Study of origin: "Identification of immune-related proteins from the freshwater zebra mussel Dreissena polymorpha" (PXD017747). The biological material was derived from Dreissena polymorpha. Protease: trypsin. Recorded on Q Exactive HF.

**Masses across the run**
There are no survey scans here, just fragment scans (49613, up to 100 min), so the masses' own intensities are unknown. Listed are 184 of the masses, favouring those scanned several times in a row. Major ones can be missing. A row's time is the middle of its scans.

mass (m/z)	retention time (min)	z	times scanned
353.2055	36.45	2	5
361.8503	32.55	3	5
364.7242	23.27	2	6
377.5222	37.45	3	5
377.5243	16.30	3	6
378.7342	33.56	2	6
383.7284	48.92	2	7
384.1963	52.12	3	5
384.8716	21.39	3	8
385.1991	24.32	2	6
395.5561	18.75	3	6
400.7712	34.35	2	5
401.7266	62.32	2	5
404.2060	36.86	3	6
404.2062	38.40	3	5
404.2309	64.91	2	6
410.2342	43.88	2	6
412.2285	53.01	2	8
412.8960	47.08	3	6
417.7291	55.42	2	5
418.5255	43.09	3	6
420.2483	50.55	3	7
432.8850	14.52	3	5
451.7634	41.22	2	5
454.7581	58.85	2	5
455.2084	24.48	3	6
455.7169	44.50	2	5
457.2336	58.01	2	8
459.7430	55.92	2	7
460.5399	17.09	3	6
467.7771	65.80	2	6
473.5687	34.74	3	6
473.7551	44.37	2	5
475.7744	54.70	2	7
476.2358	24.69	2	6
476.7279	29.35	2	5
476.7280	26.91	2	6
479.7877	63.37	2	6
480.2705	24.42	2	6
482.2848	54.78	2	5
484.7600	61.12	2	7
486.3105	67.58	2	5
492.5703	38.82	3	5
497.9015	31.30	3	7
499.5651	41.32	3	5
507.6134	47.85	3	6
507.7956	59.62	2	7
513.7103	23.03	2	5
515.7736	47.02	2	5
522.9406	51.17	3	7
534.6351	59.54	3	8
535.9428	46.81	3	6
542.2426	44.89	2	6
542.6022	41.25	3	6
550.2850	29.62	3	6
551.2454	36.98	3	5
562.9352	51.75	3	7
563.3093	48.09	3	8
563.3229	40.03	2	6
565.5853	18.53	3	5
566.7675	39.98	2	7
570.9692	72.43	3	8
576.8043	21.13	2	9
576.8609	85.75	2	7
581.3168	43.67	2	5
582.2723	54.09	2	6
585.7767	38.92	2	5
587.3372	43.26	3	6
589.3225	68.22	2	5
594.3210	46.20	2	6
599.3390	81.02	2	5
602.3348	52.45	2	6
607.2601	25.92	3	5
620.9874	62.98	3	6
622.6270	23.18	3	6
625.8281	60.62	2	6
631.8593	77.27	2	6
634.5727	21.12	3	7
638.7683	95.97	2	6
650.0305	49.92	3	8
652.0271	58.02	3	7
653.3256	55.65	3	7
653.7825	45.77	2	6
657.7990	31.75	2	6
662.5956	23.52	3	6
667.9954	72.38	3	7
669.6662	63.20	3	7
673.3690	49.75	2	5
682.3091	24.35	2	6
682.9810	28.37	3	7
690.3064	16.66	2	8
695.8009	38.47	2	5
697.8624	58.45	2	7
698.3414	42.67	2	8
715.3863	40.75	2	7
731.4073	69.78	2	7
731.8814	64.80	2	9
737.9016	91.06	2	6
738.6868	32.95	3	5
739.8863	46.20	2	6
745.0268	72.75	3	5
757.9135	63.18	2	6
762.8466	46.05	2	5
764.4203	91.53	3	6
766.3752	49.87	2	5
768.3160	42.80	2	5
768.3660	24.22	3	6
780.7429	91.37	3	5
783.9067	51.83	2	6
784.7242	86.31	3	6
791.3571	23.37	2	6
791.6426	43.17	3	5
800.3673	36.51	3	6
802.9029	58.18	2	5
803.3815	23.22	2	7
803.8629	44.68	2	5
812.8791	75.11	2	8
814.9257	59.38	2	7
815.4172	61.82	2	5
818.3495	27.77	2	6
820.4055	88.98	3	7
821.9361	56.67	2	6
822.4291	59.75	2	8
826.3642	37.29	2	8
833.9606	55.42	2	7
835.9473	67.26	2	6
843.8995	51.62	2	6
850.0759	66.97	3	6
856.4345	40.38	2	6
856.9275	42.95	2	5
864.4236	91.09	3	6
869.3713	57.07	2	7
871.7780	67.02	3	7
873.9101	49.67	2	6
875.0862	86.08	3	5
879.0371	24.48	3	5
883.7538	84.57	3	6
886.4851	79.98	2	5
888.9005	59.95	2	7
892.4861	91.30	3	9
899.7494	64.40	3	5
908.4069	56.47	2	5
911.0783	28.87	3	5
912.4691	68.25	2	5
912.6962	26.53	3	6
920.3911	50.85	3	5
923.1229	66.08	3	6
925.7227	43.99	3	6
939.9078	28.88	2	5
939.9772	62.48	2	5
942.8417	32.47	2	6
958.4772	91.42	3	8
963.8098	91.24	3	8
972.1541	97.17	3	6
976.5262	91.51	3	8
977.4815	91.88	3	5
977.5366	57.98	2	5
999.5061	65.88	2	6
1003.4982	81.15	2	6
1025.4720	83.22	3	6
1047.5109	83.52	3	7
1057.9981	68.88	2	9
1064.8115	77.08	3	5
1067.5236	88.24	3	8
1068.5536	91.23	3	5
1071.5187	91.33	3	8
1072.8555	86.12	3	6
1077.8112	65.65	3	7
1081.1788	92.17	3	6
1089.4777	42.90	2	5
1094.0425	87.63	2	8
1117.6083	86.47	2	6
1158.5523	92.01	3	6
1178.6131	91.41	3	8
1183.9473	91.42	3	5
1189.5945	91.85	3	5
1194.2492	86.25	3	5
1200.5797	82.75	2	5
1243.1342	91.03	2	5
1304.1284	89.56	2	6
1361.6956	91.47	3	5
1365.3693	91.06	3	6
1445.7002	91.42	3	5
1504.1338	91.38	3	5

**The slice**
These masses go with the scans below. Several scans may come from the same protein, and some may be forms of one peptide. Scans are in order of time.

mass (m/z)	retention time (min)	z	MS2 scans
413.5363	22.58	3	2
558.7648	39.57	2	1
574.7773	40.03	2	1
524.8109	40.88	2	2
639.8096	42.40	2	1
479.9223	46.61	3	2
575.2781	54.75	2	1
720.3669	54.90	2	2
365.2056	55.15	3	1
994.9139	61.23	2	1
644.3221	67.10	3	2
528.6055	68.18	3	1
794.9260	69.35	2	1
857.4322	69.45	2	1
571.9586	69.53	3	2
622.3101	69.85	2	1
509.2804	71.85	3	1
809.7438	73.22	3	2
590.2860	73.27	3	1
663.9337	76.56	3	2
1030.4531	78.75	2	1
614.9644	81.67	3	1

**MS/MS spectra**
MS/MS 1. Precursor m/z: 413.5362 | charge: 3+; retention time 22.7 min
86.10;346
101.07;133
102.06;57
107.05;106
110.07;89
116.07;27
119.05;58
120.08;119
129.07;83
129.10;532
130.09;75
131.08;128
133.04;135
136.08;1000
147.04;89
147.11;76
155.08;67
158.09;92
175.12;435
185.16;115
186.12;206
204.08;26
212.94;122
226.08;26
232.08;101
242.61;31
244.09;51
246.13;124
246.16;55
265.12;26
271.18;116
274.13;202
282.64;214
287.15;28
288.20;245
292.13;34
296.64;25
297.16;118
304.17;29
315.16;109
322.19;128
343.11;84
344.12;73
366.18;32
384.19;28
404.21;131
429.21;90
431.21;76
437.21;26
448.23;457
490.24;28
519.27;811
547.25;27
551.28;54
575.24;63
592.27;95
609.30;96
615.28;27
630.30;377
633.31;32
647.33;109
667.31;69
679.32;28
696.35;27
Matched peaks:
  86.10 imm L/I
  101.07 imm Q
  102.06 imm E
  133.04 imm C(cam)
  136.08 imm Y
  158.09 y1-NH3
  175.12 y1
  186.12 b2
  204.08 int AC[Carbamidomethyl]-CO
  226.08 int EN-H2O
  232.08 int AC[Carbamidomethyl]
  244.09 int EN
  271.18 y2-NH3
  288.20 y2
  292.13 int YQ
  296.64 b5++
  297.16 b3-H2O
  315.16 b3
  429.21 b4
  431.21 y3-NH3
  448.23 y3
  519.27 y4
  575.24 b5-NH3
  592.27 b5
  630.30 y5-NH3
  647.33 y5
Candidate sequences:
1. GKENYQAC[Carbamidomethyl]LR - firm

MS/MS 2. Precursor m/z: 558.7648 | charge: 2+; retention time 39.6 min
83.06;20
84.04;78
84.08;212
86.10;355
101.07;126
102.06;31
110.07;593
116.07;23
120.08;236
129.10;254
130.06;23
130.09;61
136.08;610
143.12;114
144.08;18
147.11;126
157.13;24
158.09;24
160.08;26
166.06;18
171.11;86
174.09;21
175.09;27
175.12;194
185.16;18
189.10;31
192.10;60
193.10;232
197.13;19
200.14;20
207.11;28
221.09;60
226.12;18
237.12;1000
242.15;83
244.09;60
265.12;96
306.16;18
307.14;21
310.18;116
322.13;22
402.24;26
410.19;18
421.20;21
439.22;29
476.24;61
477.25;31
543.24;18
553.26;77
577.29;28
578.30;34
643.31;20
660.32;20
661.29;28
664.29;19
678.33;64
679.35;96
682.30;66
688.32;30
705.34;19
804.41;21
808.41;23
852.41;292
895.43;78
Matched peaks:
  84.04 imm E-H2O
  84.08 imm K-NH3
  86.10 imm L/I
  102.06 imm E
  129.10 y1-H2O
  130.09 y1-NH3
  136.08 imm Y
  143.12 int GL-CO
  147.11 y1
  171.11 int GL
  193.10 int YG-CO
  221.09 int YG
  237.12 a2
  244.09 int EN
  265.12 b2
  310.18 y2
  322.13 b3
  421.20 y3-H2O
  439.22 y3
  553.26 y4
  661.29 b6-NH3
  664.29 y5-H2O
  682.30 y5
  852.41 y7
Candidate sequences:
1. TYGLENEYK - firm

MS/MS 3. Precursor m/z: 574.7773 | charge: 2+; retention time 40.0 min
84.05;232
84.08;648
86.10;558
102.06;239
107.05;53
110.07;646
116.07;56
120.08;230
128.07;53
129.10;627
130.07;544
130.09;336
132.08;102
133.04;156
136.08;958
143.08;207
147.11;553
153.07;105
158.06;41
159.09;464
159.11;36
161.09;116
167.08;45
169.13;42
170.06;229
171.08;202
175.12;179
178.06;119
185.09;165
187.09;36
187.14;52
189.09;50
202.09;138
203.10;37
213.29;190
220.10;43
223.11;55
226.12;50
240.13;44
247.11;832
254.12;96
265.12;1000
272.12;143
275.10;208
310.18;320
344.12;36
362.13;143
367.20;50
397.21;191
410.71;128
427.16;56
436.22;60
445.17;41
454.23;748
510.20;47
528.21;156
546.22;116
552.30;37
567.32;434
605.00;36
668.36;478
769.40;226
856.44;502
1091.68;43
Matched peaks:
  84.05 imm E-H2O
  84.08 imm K-NH3
  86.10 imm L/I
  102.06 a1
  129.10 y1-H2O
  130.09 y1-NH3
  136.08 imm Y
  147.11 y1
  161.09 int ST-CO
  171.08 int ST-H2O
  185.09 int TT-H2O
  189.09 int ST
  203.10 int TT
  265.12 a2
  275.10 b2-H2O
  310.18 y2
  362.13 b3-H2O
  397.21 y3
  436.22 y4-H2O
  454.23 y4
  567.32 y5
  668.36 y6
  769.40 y7
  856.44 y8
Candidate sequences:
1. EYSTTLGSYK - firm

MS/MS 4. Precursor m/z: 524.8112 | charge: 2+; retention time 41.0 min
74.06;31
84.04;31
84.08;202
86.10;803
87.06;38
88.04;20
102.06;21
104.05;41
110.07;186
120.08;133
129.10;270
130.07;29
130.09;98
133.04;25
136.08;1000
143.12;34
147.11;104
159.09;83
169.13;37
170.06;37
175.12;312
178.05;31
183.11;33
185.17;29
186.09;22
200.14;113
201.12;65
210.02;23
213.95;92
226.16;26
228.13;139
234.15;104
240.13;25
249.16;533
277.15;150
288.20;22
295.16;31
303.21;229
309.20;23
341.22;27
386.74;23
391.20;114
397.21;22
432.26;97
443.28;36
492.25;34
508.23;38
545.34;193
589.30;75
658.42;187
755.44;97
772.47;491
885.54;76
Matched peaks:
  84.04 imm E-H2O
  84.08 imm K-NH3
  86.10 imm L/I
  87.06 imm N
  102.06 imm E
  136.08 imm Y
  175.12 y1
  200.14 int LN-CO
  228.13 int LN
  249.16 a2
  277.15 b2
  303.21 y2
  341.22 int LNL
  386.74 y6++
  391.20 b3
  432.26 y3
  443.28 y7++
  545.34 y4
  658.42 y5
  755.44 y6-NH3
  772.47 y6
Candidate sequences:
1. YLNLIEKR - firm

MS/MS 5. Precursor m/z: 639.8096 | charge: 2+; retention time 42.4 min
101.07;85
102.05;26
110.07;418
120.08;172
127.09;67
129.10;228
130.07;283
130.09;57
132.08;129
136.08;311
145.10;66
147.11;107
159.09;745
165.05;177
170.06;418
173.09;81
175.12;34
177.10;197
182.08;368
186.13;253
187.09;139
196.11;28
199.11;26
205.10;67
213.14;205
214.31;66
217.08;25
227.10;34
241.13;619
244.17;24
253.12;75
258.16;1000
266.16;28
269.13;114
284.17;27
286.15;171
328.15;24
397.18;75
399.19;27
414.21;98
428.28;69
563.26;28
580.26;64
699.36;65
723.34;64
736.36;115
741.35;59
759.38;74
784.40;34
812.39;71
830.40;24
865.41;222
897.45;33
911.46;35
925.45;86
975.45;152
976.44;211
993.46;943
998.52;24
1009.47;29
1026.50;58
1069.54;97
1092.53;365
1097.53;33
Matched peaks:
  101.07 imm Q
  102.05 imm E
  136.08 imm Y
  145.10 int TA-CO
  159.09 imm W
  173.09 int TA
  182.08 y1
  199.11 int PE-CO
  227.10 int PE
  253.12 y2
  258.16 a2
  286.15 b2
  328.15 int PET
  397.18 b3-NH3
  399.19 int PETA
  414.21 b3
  580.26 y5
  699.36 b5
  736.36 y6
  865.41 y7
  897.45 a7
  925.45 b7
  975.45 y8-H2O
  976.44 y8-NH3
  993.46 y8
  1009.47 b8-NH3
  1026.50 b8
  1069.54 a9
  1092.53 y9
  1097.53 b9
Candidate sequences:
1. WVQERPETAY - firm

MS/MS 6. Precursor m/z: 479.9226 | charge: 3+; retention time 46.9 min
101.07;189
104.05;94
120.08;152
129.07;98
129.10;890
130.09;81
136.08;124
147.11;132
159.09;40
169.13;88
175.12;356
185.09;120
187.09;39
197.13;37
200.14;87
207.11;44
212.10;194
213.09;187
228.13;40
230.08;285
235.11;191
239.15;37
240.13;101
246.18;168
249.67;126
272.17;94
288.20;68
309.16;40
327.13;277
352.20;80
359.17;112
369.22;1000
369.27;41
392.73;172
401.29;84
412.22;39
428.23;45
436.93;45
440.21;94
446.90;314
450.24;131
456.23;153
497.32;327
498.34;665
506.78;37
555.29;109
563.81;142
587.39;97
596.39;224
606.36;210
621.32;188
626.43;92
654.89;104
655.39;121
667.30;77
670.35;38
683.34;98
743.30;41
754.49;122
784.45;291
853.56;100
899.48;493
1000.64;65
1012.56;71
Matched peaks:
  104.05 imm M
  169.13 a2
  175.12 y1
  197.13 b2
  272.17 y2
  327.13 int PDN
  352.20 y3-NH3
  369.22 y3
  392.73 y7++
  440.21 int PDNI
  446.90 y12+++
  450.24 y8++
  497.32 y4
  506.78 y9++
  555.29 y10-NH3++
  563.81 y10++
  596.39 y5
  621.32 y11++
  784.45 y7
  899.48 y8
  1012.56 y9
Candidate sequences:
1. VPDNIDGMVKPPR - firm

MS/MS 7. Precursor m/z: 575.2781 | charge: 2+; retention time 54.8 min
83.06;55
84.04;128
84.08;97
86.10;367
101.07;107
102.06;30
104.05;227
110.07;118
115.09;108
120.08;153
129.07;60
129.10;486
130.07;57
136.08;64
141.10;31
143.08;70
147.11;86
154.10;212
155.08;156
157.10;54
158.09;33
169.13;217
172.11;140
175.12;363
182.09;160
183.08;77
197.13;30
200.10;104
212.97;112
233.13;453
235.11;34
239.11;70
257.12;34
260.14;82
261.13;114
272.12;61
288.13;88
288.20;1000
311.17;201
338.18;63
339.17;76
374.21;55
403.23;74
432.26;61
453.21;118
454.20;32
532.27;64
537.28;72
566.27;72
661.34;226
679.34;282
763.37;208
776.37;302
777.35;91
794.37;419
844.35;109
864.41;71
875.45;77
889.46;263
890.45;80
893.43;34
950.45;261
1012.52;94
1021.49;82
Matched peaks:
  84.04 imm E-H2O
  86.10 imm L/I
  101.07 a1
  102.06 imm E
  120.08 imm F
  129.07 int AG
  129.10 int GV-CO
  157.10 int GV
  158.09 y1-NH3
  172.11 a2
  175.12 y1
  182.09 b2-H2O
  183.08 b2-NH3
  200.10 b2
  239.11 b3-H2O
  257.12 b3
  272.12 int GVD
  288.20 y2
  338.18 b4-H2O
  339.17 b4-NH3
  403.23 y3
  453.21 b5-H2O
  454.20 b5-NH3
  532.27 y4
  566.27 p-H2O++
  679.34 y5
  794.37 y6
  844.35 b8-H2O
  893.43 y7
  950.45 y8
  1021.49 y9
Candidate sequences:
1. QAGVDFEDIR - firm

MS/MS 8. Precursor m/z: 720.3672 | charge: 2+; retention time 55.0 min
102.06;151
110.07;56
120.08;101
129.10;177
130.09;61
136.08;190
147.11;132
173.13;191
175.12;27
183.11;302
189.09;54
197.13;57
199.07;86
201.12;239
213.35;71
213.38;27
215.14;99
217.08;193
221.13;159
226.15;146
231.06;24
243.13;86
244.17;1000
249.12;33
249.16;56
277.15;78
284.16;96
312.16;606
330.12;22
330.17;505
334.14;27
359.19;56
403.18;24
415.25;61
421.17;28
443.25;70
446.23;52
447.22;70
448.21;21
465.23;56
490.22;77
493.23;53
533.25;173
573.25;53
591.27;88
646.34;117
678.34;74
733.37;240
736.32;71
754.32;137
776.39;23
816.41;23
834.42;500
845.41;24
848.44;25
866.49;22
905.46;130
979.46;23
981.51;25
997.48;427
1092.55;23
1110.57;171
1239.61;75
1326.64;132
Matched peaks:
  102.06 imm E
  129.10 y1-H2O
  130.09 y1-NH3
  136.08 imm Y
  147.11 y1
  173.13 a2
  183.11 b2-H2O
  189.09 int TS
  199.07 int SE-H2O
  201.12 b2
  215.14 int EL-CO
  217.08 int SE
  226.15 y2-H2O
  243.13 int EL
  244.17 y2
  249.16 int LY-CO
  277.15 int LY
  312.16 b3-H2O
  330.17 b3
  359.19 y3
  403.18 int LSSD
  415.25 a4
  443.25 b4
  446.23 y4
  465.23 int LYTS
  493.23 int SELY
  533.25 y5
  646.34 y6
  733.37 y7
  776.39 b7-H2O
  816.41 y8-H2O
  834.42 y8
  997.48 y9
  1092.55 y10-H2O
  1110.57 y10
  1239.61 y11
  1326.64 y12
Candidate sequences:
1. ISELYTSLSSDPK - firm
Likely also present: TFDGIGGLSGGGATTK, 2+, precursor 719.86. Ions: b2 249.12, b4 421.17, y8 678.34, y10 848.44, y11 905.46

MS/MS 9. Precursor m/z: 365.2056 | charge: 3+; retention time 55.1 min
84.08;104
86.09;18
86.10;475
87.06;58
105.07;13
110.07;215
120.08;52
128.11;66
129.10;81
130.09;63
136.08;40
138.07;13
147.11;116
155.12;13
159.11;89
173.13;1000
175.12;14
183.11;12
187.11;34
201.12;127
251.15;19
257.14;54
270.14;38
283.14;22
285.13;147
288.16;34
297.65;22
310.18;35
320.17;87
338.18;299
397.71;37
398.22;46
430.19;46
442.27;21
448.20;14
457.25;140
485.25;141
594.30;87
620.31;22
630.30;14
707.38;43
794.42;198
Matched peaks:
  84.08 imm K-NH3
  86.10 imm L/I
  110.07 imm H
  120.08 imm F
  129.10 y1-H2O
  130.09 y1-NH3
  136.08 imm Y
  147.11 y1
  159.11 a2
  187.11 b2
  270.14 int SIS-H2O
  288.16 int SIS
  297.65 y4++
  310.18 y2
  320.17 int SLH-H2O
  338.18 int SLH
  397.71 y6++
  398.22 int LHF
  448.20 int HFY
  457.25 y3
  485.25 int SLHF
  594.30 y4
  707.38 y5
  794.42 y6
Candidate sequences:
1. VSISLHFYK - firm

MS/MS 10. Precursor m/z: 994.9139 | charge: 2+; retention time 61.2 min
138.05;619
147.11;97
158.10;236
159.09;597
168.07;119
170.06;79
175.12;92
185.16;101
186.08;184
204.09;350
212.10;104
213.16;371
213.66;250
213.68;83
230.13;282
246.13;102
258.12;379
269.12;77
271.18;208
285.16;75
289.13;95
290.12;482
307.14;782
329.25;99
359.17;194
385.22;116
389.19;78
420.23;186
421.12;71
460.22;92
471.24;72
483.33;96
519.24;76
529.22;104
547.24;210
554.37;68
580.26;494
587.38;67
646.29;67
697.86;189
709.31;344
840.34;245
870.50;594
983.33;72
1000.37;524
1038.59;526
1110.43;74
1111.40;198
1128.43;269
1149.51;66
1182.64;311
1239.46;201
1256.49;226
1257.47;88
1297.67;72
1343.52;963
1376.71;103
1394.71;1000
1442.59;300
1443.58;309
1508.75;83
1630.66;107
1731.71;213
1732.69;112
Matched peaks:
  147.11 y1
  159.09 imm W
  230.13 a2
  258.12 b2
  289.13 y2-H2O
  290.12 y2-NH3
  307.14 y2
  359.17 b3
  389.19 int TGMV
  420.23 y3
  421.12 int C[Carbamidomethyl]ME
  519.24 a5
  529.22 b5-H2O
  547.24 b5
  580.26 y4
  646.29 b6
  709.31 y5
  840.34 y6
  983.33 y7-NH3
  1000.37 y7
  1110.43 y8-H2O
  1111.40 y8-NH3
  1128.43 y8
  1239.46 y9-NH3
  1256.49 y9
  1343.52 y10
  1442.59 y11
  1630.66 y13
  1731.71 y14
Candidate sequences:
1. WATGMVSQQC[Carbamidomethyl]MEC[Carbamidomethyl]IC[Carbamidomethyl]K - firm

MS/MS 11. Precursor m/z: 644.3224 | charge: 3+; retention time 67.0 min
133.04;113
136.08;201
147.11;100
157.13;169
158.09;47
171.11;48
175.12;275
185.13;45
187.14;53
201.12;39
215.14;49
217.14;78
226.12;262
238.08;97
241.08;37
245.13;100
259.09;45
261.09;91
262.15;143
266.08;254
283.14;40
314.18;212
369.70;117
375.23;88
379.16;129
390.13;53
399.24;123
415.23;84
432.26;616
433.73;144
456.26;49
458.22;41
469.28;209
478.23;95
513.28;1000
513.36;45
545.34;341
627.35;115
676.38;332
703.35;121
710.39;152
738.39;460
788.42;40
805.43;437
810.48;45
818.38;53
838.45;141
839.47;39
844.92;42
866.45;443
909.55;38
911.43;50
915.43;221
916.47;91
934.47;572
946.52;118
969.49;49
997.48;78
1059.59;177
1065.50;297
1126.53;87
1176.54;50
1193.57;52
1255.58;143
Matched peaks:
  158.09 y1-NH3
  171.11 int IG
  175.12 y1
  201.12 int LS
  226.12 int PQ
  241.08 int EE-H2O
  245.13 y2-NH3
  259.09 int EE
  261.09 int ME
  262.15 y2
  369.70 b7++
  375.23 y3
  390.13 int MEE
  399.24 b3
  415.23 y4-NH3
  432.26 y4
  433.73 b8++
  456.26 b4
  513.28 b5
  545.34 y5
  676.38 y6
  710.39 a7
  738.39 b7
  805.43 y7
  838.45 a8
  866.45 b8
  934.47 y8
  969.49 a9
  997.48 b9
  1065.50 y9
  1126.53 b10
  1176.54 y10-NH3
  1193.57 y10
  1255.58 b11
Candidate sequences:
1. RIEGGPQQMEEMIGLSR - firm

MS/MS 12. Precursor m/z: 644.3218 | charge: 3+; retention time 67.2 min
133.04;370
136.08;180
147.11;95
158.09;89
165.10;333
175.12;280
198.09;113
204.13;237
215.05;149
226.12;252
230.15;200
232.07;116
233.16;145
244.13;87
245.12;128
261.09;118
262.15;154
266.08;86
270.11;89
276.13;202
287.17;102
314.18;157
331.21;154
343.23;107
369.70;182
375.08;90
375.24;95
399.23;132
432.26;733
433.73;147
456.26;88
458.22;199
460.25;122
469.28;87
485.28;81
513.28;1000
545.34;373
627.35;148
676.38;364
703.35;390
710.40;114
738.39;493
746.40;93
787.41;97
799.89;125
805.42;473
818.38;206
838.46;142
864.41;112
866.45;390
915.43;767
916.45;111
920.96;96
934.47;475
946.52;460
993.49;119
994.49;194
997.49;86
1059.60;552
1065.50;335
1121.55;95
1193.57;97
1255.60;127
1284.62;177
Same precursor as scan 11 and at about the same time. The peaks in common include that scan's y3, y4, y5, y6, y7, y8, y9 and y10.
Matched peaks:
  158.09 y1-NH3
  175.12 y1
  226.12 int PQ
  245.12 y2-NH3
  261.09 int ME
  262.15 y2
  369.70 b7++
  375.24 y3
  399.23 b3
  432.26 y4
  433.73 b8++
  456.26 b4
  485.28 a5
  513.28 b5
  545.34 y5
  676.38 y6
  710.40 a7
  738.39 b7
  787.41 y7-H2O
  805.42 y7
  866.45 b8
  916.45 y8-H2O
  934.47 y8
  997.49 b9
  1065.50 y9
  1193.57 y10
Candidate sequences:
1. RIEGGPQQMEEMIGLSR - firm

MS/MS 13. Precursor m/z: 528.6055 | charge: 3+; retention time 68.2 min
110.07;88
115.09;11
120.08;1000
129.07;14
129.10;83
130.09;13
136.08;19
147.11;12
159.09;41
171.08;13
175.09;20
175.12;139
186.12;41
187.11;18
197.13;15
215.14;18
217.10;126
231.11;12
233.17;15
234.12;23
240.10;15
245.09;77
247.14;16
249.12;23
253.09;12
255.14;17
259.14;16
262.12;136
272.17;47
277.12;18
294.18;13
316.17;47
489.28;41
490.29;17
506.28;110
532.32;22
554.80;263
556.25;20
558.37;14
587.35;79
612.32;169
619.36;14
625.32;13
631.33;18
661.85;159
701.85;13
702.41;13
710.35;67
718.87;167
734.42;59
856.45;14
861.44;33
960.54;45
Matched peaks:
  120.08 imm F
  175.12 y1
  186.12 y3-H2O++
  197.13 int TI-H2O
  215.14 int TI
  234.12 a2
  245.09 b2-NH3
  259.14 y2-NH3
  262.12 b2
  294.18 y5++
  489.28 y8++
  490.29 y4
  554.80 y9++
  587.35 y5
  612.32 y10++
  661.85 y11++
  710.35 y12-NH3++
  718.87 y12++
  734.42 y6
  960.54 y8-NH3
Candidate sequences:
1. FNVDMSRFPTITR - firm

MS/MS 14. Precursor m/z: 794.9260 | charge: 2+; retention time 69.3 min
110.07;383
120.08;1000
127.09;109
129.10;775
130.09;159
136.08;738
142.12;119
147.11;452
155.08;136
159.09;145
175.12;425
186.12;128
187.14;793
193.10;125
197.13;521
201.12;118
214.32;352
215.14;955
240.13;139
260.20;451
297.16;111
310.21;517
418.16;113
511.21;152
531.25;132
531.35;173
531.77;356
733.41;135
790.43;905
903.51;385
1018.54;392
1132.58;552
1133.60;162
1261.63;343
Matched peaks:
  129.10 y1-H2O
  130.09 y1-NH3
  147.11 y1
  187.14 a2
  197.13 b2-H2O
  215.14 b2
  260.20 y2
  310.21 b3-H2O
  531.35 y5
  733.41 y7
  790.43 y8
  903.51 y9
  1018.54 y10
  1132.58 y11
  1261.63 y12
Candidate sequences:
1. LTLENDLGSDSAIIK - firm

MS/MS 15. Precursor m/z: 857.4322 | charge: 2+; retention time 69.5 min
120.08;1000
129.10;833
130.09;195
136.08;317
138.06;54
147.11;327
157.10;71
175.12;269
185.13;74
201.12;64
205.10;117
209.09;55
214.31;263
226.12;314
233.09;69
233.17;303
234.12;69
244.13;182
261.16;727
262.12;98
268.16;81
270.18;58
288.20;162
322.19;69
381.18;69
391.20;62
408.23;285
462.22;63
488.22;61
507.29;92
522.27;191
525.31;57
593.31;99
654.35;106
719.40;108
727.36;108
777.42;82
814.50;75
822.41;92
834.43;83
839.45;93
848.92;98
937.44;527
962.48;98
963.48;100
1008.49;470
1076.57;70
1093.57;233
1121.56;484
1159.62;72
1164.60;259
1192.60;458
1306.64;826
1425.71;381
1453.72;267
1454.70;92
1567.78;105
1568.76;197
Matched peaks:
  120.08 imm F
  129.10 y1-H2O
  130.09 y1-NH3
  147.11 y1
  185.13 int AL
  233.17 a2
  234.12 int NF-CO
  244.13 y2-NH3
  261.16 b2
  262.12 int NF
  391.20 y3-NH3
  408.23 b3
  522.27 y4
  593.31 y5
  727.36 b12++
  777.42 y7
  822.41 b6
  848.92 p-NH3++
  937.44 b7
  1008.49 b8
  1093.57 a9
  1121.56 b9
  1164.60 a10
  1192.60 b10
  1306.64 b11
  1425.71 a12
  1453.72 b12
  1567.78 b13
Candidate sequences:
1. FLFEREDALANFNK - firm

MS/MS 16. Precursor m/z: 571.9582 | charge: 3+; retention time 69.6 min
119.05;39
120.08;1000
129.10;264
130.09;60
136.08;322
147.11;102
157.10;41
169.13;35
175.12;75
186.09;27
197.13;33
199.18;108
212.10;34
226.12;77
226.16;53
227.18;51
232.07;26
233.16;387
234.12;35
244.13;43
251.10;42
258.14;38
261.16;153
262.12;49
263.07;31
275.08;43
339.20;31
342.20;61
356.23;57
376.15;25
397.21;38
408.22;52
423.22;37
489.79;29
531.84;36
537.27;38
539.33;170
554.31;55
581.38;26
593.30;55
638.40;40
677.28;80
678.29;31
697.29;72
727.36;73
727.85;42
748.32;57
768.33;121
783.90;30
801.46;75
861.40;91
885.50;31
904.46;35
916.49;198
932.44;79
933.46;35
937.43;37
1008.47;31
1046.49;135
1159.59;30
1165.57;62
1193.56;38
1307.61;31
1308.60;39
The same neutral mass as scan 15, in a different charge state and at about the same time. Shared peaks include that scan's b2, b3, b7, b8, b12++, y1 and y5.
Matched peaks:
  120.08 imm F
  129.10 y1-H2O
  130.09 y1-NH3
  147.11 y1
  233.16 a2
  244.13 y2-NH3
  261.16 b2
  408.22 b3
  537.27 b4
  593.30 y5
  727.36 b12++
  783.90 y13++
  937.43 b7
  1008.47 b8
  1159.59 y10-H2O
Candidate sequences:
1. FLFEREDALANFNK - firm

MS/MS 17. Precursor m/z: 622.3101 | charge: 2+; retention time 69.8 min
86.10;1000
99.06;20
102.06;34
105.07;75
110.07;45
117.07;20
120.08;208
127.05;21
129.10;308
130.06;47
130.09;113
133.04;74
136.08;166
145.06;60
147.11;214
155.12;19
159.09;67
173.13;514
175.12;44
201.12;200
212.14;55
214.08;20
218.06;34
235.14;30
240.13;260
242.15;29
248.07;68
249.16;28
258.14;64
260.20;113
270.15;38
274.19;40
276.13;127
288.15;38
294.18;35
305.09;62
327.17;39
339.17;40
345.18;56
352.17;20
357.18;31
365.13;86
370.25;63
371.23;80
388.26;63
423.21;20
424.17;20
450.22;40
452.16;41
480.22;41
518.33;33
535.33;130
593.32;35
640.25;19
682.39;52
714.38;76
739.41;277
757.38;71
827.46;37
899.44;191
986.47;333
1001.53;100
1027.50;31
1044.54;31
Matched peaks:
  86.10 imm L/I
  117.07 a2
  120.08 imm F
  127.05 b2-H2O
  129.10 y1-H2O
  130.09 y1-NH3
  133.04 imm C(cam)
  145.06 b2
  147.11 y1
  173.13 int SL-CO
  201.12 int SL
  218.06 int C[Carbamidomethyl]G
  240.13 b3-H2O
  242.15 int QI
  248.07 int SC[Carbamidomethyl]
  258.14 b3
  260.20 y2
  270.15 int SLS-H2O
  276.13 int FQ
  288.15 int SLS
  305.09 int SC[Carbamidomethyl]G
  327.17 b4-H2O
  345.18 b4
  352.17 int GFF
  365.13 int C[Carbamidomethyl]GF
  370.25 y3-H2O
  371.23 y3-NH3
  388.26 y3
  450.22 y7++
  452.16 int SC[Carbamidomethyl]GF
  480.22 int GFFQ
  535.33 y4
  682.39 y5
  739.41 y6
  899.44 y7
  986.47 y8
Candidate sequences:
1. GSLSC[Carbamidomethyl]GFFQIK - firm

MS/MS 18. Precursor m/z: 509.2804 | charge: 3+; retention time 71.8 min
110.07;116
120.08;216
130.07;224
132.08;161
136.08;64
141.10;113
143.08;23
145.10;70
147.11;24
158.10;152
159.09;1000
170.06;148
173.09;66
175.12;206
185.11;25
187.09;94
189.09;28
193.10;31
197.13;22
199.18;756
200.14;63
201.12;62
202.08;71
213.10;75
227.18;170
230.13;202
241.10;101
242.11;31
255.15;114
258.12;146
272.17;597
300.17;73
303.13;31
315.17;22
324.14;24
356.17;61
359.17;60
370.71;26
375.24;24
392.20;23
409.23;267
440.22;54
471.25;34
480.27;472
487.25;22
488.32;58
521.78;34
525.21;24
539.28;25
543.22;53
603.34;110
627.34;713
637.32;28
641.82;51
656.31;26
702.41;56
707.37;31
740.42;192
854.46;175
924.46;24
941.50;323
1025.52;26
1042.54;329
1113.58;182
Matched peaks:
  110.07 imm H
  120.08 imm F
  145.10 int AT-CO
  159.09 imm W
  173.09 int AT
  175.12 y1
  189.09 int TS
  199.18 a2
  202.08 int SN
  227.18 b2
  230.13 int WA-CO
  255.15 y2-NH3
  258.12 int WA
  272.17 y2
  300.17 int LW
  303.13 int TSN
  315.17 int SNL
  359.17 int WAT
  370.71 y6++
  392.20 y3-NH3
  409.23 y3
  471.25 y8++
  480.27 y4
  521.78 y9++
  627.34 y5
  641.82 y11-NH3++
  740.42 y6
  854.46 y7
  924.46 y8-NH3
  941.50 y8
  1025.52 y9-NH3
  1042.54 y9
  1113.58 y10
Candidate sequences:
1. LLWATSNLFAHPR - firm
Likely also present: VPVQDVSVVDLTVR, 3+, precursor 509.29. Ions: b2 197.13, y3 375.24, y4 488.32, b5 539.28, y5 603.34, y6 702.41

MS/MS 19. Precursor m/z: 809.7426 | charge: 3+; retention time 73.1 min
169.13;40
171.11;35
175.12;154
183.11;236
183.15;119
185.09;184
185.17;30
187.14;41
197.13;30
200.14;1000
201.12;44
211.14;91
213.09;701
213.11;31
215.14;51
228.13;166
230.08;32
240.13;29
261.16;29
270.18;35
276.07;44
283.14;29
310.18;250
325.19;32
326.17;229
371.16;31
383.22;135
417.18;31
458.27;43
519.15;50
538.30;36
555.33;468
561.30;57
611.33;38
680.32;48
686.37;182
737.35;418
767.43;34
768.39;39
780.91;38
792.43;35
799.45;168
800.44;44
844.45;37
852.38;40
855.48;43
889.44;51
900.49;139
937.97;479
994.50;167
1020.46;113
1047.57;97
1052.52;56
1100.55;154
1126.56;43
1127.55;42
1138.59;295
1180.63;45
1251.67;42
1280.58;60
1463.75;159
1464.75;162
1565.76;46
Matched peaks:
  200.14 a2
  228.13 b2
  310.18 y2
  325.19 b3
  326.17 int LPD
  371.16 int PSGE
  680.32 y6
  737.35 y7
  768.39 y14++
  852.38 y8
  889.44 y16++
  937.97 y17++
  994.50 y18++
  1020.46 y10
  1100.55 y20++
  1280.58 y12
Candidate sequences:
1. NLPDLPLEVRPYPADGPSGEYK - firm

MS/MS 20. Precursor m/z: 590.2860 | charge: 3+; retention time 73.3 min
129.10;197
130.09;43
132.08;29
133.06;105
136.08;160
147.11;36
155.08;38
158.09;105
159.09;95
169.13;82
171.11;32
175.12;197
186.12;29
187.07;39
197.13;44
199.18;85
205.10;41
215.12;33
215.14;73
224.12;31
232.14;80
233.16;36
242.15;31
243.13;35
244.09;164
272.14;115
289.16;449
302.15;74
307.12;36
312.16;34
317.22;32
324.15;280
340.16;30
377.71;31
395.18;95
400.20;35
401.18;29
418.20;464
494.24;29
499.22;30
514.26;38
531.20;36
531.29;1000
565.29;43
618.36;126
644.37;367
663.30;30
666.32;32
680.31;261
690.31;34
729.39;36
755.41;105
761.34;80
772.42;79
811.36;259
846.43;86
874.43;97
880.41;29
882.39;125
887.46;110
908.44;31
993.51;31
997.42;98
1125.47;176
Matched peaks:
  158.09 y1-NH3
  159.09 imm W
  171.11 int GL
  175.12 y1
  187.07 int AD
  215.12 y2-NH3
  215.14 int IE-CO
  232.14 y2
  242.15 int QI
  243.13 int IE
  244.09 int DQ
  272.14 y3-NH3
  289.16 y3
  324.15 b2
  377.71 y7-H2O++
  395.18 b3
  400.20 y4-H2O
  418.20 y4
  499.22 b9++
  514.26 y5-NH3
  531.29 y5
  565.29 b5
  644.37 y6
  680.31 b6
  755.41 y7-NH3
  772.42 y7
  811.36 b7
  882.39 b8
  887.46 y8
  997.42 b9
  1125.47 b10
Candidate sequences:
1. WHAGLDMADQIIEGGR - firm

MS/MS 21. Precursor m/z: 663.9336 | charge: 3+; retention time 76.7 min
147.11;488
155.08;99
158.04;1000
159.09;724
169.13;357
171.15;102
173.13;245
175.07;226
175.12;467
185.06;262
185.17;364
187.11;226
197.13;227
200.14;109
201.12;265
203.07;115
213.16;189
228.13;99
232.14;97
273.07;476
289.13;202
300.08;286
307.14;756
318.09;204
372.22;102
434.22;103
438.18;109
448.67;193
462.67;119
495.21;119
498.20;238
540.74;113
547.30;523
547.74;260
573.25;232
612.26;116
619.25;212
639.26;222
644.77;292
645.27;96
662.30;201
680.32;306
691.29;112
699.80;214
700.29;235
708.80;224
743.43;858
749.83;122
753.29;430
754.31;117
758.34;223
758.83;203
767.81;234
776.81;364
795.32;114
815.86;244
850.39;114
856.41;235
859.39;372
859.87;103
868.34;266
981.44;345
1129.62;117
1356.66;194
Matched peaks: no assignments
Candidate sequences: unknown

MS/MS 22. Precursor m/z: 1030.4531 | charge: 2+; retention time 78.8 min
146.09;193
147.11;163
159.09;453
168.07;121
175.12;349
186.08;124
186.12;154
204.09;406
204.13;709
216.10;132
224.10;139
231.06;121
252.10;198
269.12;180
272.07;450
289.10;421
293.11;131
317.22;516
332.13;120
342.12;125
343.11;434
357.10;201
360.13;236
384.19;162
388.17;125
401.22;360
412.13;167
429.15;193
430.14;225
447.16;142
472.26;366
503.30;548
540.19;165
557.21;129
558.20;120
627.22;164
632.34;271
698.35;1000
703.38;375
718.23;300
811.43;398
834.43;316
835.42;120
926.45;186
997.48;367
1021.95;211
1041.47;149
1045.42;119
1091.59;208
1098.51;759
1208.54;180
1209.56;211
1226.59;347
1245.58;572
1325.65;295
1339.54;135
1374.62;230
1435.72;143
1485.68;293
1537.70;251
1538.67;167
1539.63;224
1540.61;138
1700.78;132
Matched peaks:
  147.11 y1
  159.09 imm W
  186.12 y2-H2O
  204.13 y2
  216.10 int SQ
  272.07 b2-NH3
  289.10 b2
  317.22 y3
  332.13 int MAE
  342.12 b3-H2O
  343.11 b3-NH3
  360.13 b3
  388.17 int QC[Carbamidomethyl]V
  429.15 b4-H2O
  430.14 b4-NH3
  447.16 b4
  503.30 y4
  557.21 b5-H2O
  558.20 b5-NH3
  632.34 y5
  703.38 y6
  718.23 b6-NH3
  997.48 y8
  1045.42 b9-H2O
  1209.56 y10-NH3
  1226.59 y10
  1325.65 y11
  1485.68 y12
  1700.78 y14
Candidate sequences:
1. QC[Carbamidomethyl]ASQC[Carbamidomethyl]VQTYMAEWIGK - firm

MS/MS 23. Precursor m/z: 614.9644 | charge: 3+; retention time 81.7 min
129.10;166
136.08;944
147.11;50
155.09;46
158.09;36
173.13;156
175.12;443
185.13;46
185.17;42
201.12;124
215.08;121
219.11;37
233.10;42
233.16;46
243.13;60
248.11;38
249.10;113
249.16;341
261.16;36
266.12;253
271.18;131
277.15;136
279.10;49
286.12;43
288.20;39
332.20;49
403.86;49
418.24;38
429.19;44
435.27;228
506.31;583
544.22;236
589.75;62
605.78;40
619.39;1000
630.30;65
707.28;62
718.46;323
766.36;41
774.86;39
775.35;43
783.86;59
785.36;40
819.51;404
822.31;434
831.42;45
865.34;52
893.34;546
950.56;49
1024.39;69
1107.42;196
Matched peaks:
  136.08 imm Y
  158.09 y1-NH3
  173.13 int TV-CO
  175.12 y1
  185.13 int IA
  201.12 int TV
  215.08 int MT-H2O
  219.11 int AF
  233.10 int MT
  233.16 int FL-CO
  248.11 b2-H2O
  249.10 b2-NH3
  261.16 int FL
  266.12 b2
  271.18 y2-NH3
  279.10 int YD
  288.20 y2
  332.20 int IAF
  418.24 y3-NH3
  429.19 b3
  435.27 y3
  506.31 y4
  544.22 b4
  619.39 y5
  707.28 b5
  718.46 y6
  819.51 y7
  822.31 b6
  893.34 b7
  950.56 y8
  1024.39 b8
  1107.42 b9-H2O
Candidate sequences:
1. HQYDYDAMTVIAFLR - firm

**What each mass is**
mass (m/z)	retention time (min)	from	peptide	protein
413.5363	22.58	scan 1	GKENYQAC[Carbamidomethyl]LR	Uncharacterized protein (A0A9D4N5A3)
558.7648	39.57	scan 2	TYGLENEYK	Xylose isomerase (A0A9D4E4B6)
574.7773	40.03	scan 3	EYSTTLGSYK	Uncharacterized protein (A0A9D4N5A3)
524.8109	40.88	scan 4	YLNLIEKR	Glutathione S-transferase (A0A9D4MPN1)
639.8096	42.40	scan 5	WVQERPETAY	a variant or close relative of Glutathione S-transferase (A0A9D4MPN1)
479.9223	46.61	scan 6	VPDNIDGMVKPPR	Uncharacterized protein (A0A9D4N5A3)
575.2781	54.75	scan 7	QAGVDFEDIR	Glutathione S-transferase (A0A9D4MPN1)
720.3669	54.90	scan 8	ISELYTSLSSDPK	Uncharacterized protein (A0A9D4N5A3)
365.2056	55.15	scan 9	VSISLHFYK	Arp2/3 complex 34 kDa subunit (A0A9D4C9Z3)
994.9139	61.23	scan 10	WATGMVSQQC[Carbamidomethyl]MEC[Carbamidomethyl]IC[Carbamidomethyl]K	lysozyme (A0A9D4KBR2)
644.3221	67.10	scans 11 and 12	RIEGGPQQMEEMIGLSR	Uncharacterized protein (A0A9D4N5A3)
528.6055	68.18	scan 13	FNVDMSRFPTITR	maleylacetoacetate isomerase (A0A9D4L8X0)
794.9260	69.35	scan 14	LTLENDLGSDSAIIK	Uncharacterized protein (A0A9D4MK40)
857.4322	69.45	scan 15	FLFEREDALANFNK	Uncharacterized protein (A0A9D4N5A3)
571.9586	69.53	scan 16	FLFEREDALANFNK	Uncharacterized protein (A0A9D4N5A3)
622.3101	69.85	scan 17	GSLSC[Carbamidomethyl]GFFQIK	lysozyme (A0A9D4KBR2)
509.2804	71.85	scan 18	LLWATSNLFAHPR	Xylose isomerase (A0A9D4E4B6)
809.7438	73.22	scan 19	NLPDLPLEVRPYPADGPSGEYK	Uncharacterized protein (A0A9D4N5A3)
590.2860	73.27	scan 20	WHAGLDMADQIIEGGR	Uncharacterized protein (A0A9D4I708)
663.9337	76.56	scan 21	not assigned	-
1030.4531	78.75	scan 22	QC[Carbamidomethyl]ASQC[Carbamidomethyl]VQTYMAEWIGK	lysozyme (A0A9D4KBR2)
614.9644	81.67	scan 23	HQYDYDAMTVIAFLR	Xylose isomerase (A0A9D4E4B6)

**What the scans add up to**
- Scans 1, 3, 6, 8, 11, 12, 15, 16 and 19: 7 peptides of Uncharacterized protein (DPMN_012308, A0A9D4N5A3). These scans cover residues 56-65, 164-180, 197-209, 275-284, 326-352 and 368-389 of its 451 residues.
- Scans 2, 18 and 23: 3 peptides of Xylose isomerase (DPMN_174954, A0A9D4E4B6). These scans cover residues 162-174 and 266-289 of its 301 residues.
- Scans 4, 5 and 7: 3 peptides of Glutathione S-transferase (DPMN_004073, A0A9D4MPN1) or of its close relatives.
- Scans 10, 17 and 22: 3 peptides of lysozyme (DPMN_110261, A0A9D4KBR2). These scans cover residues 28-43, 60-70 and 92-108 of its 151 residues.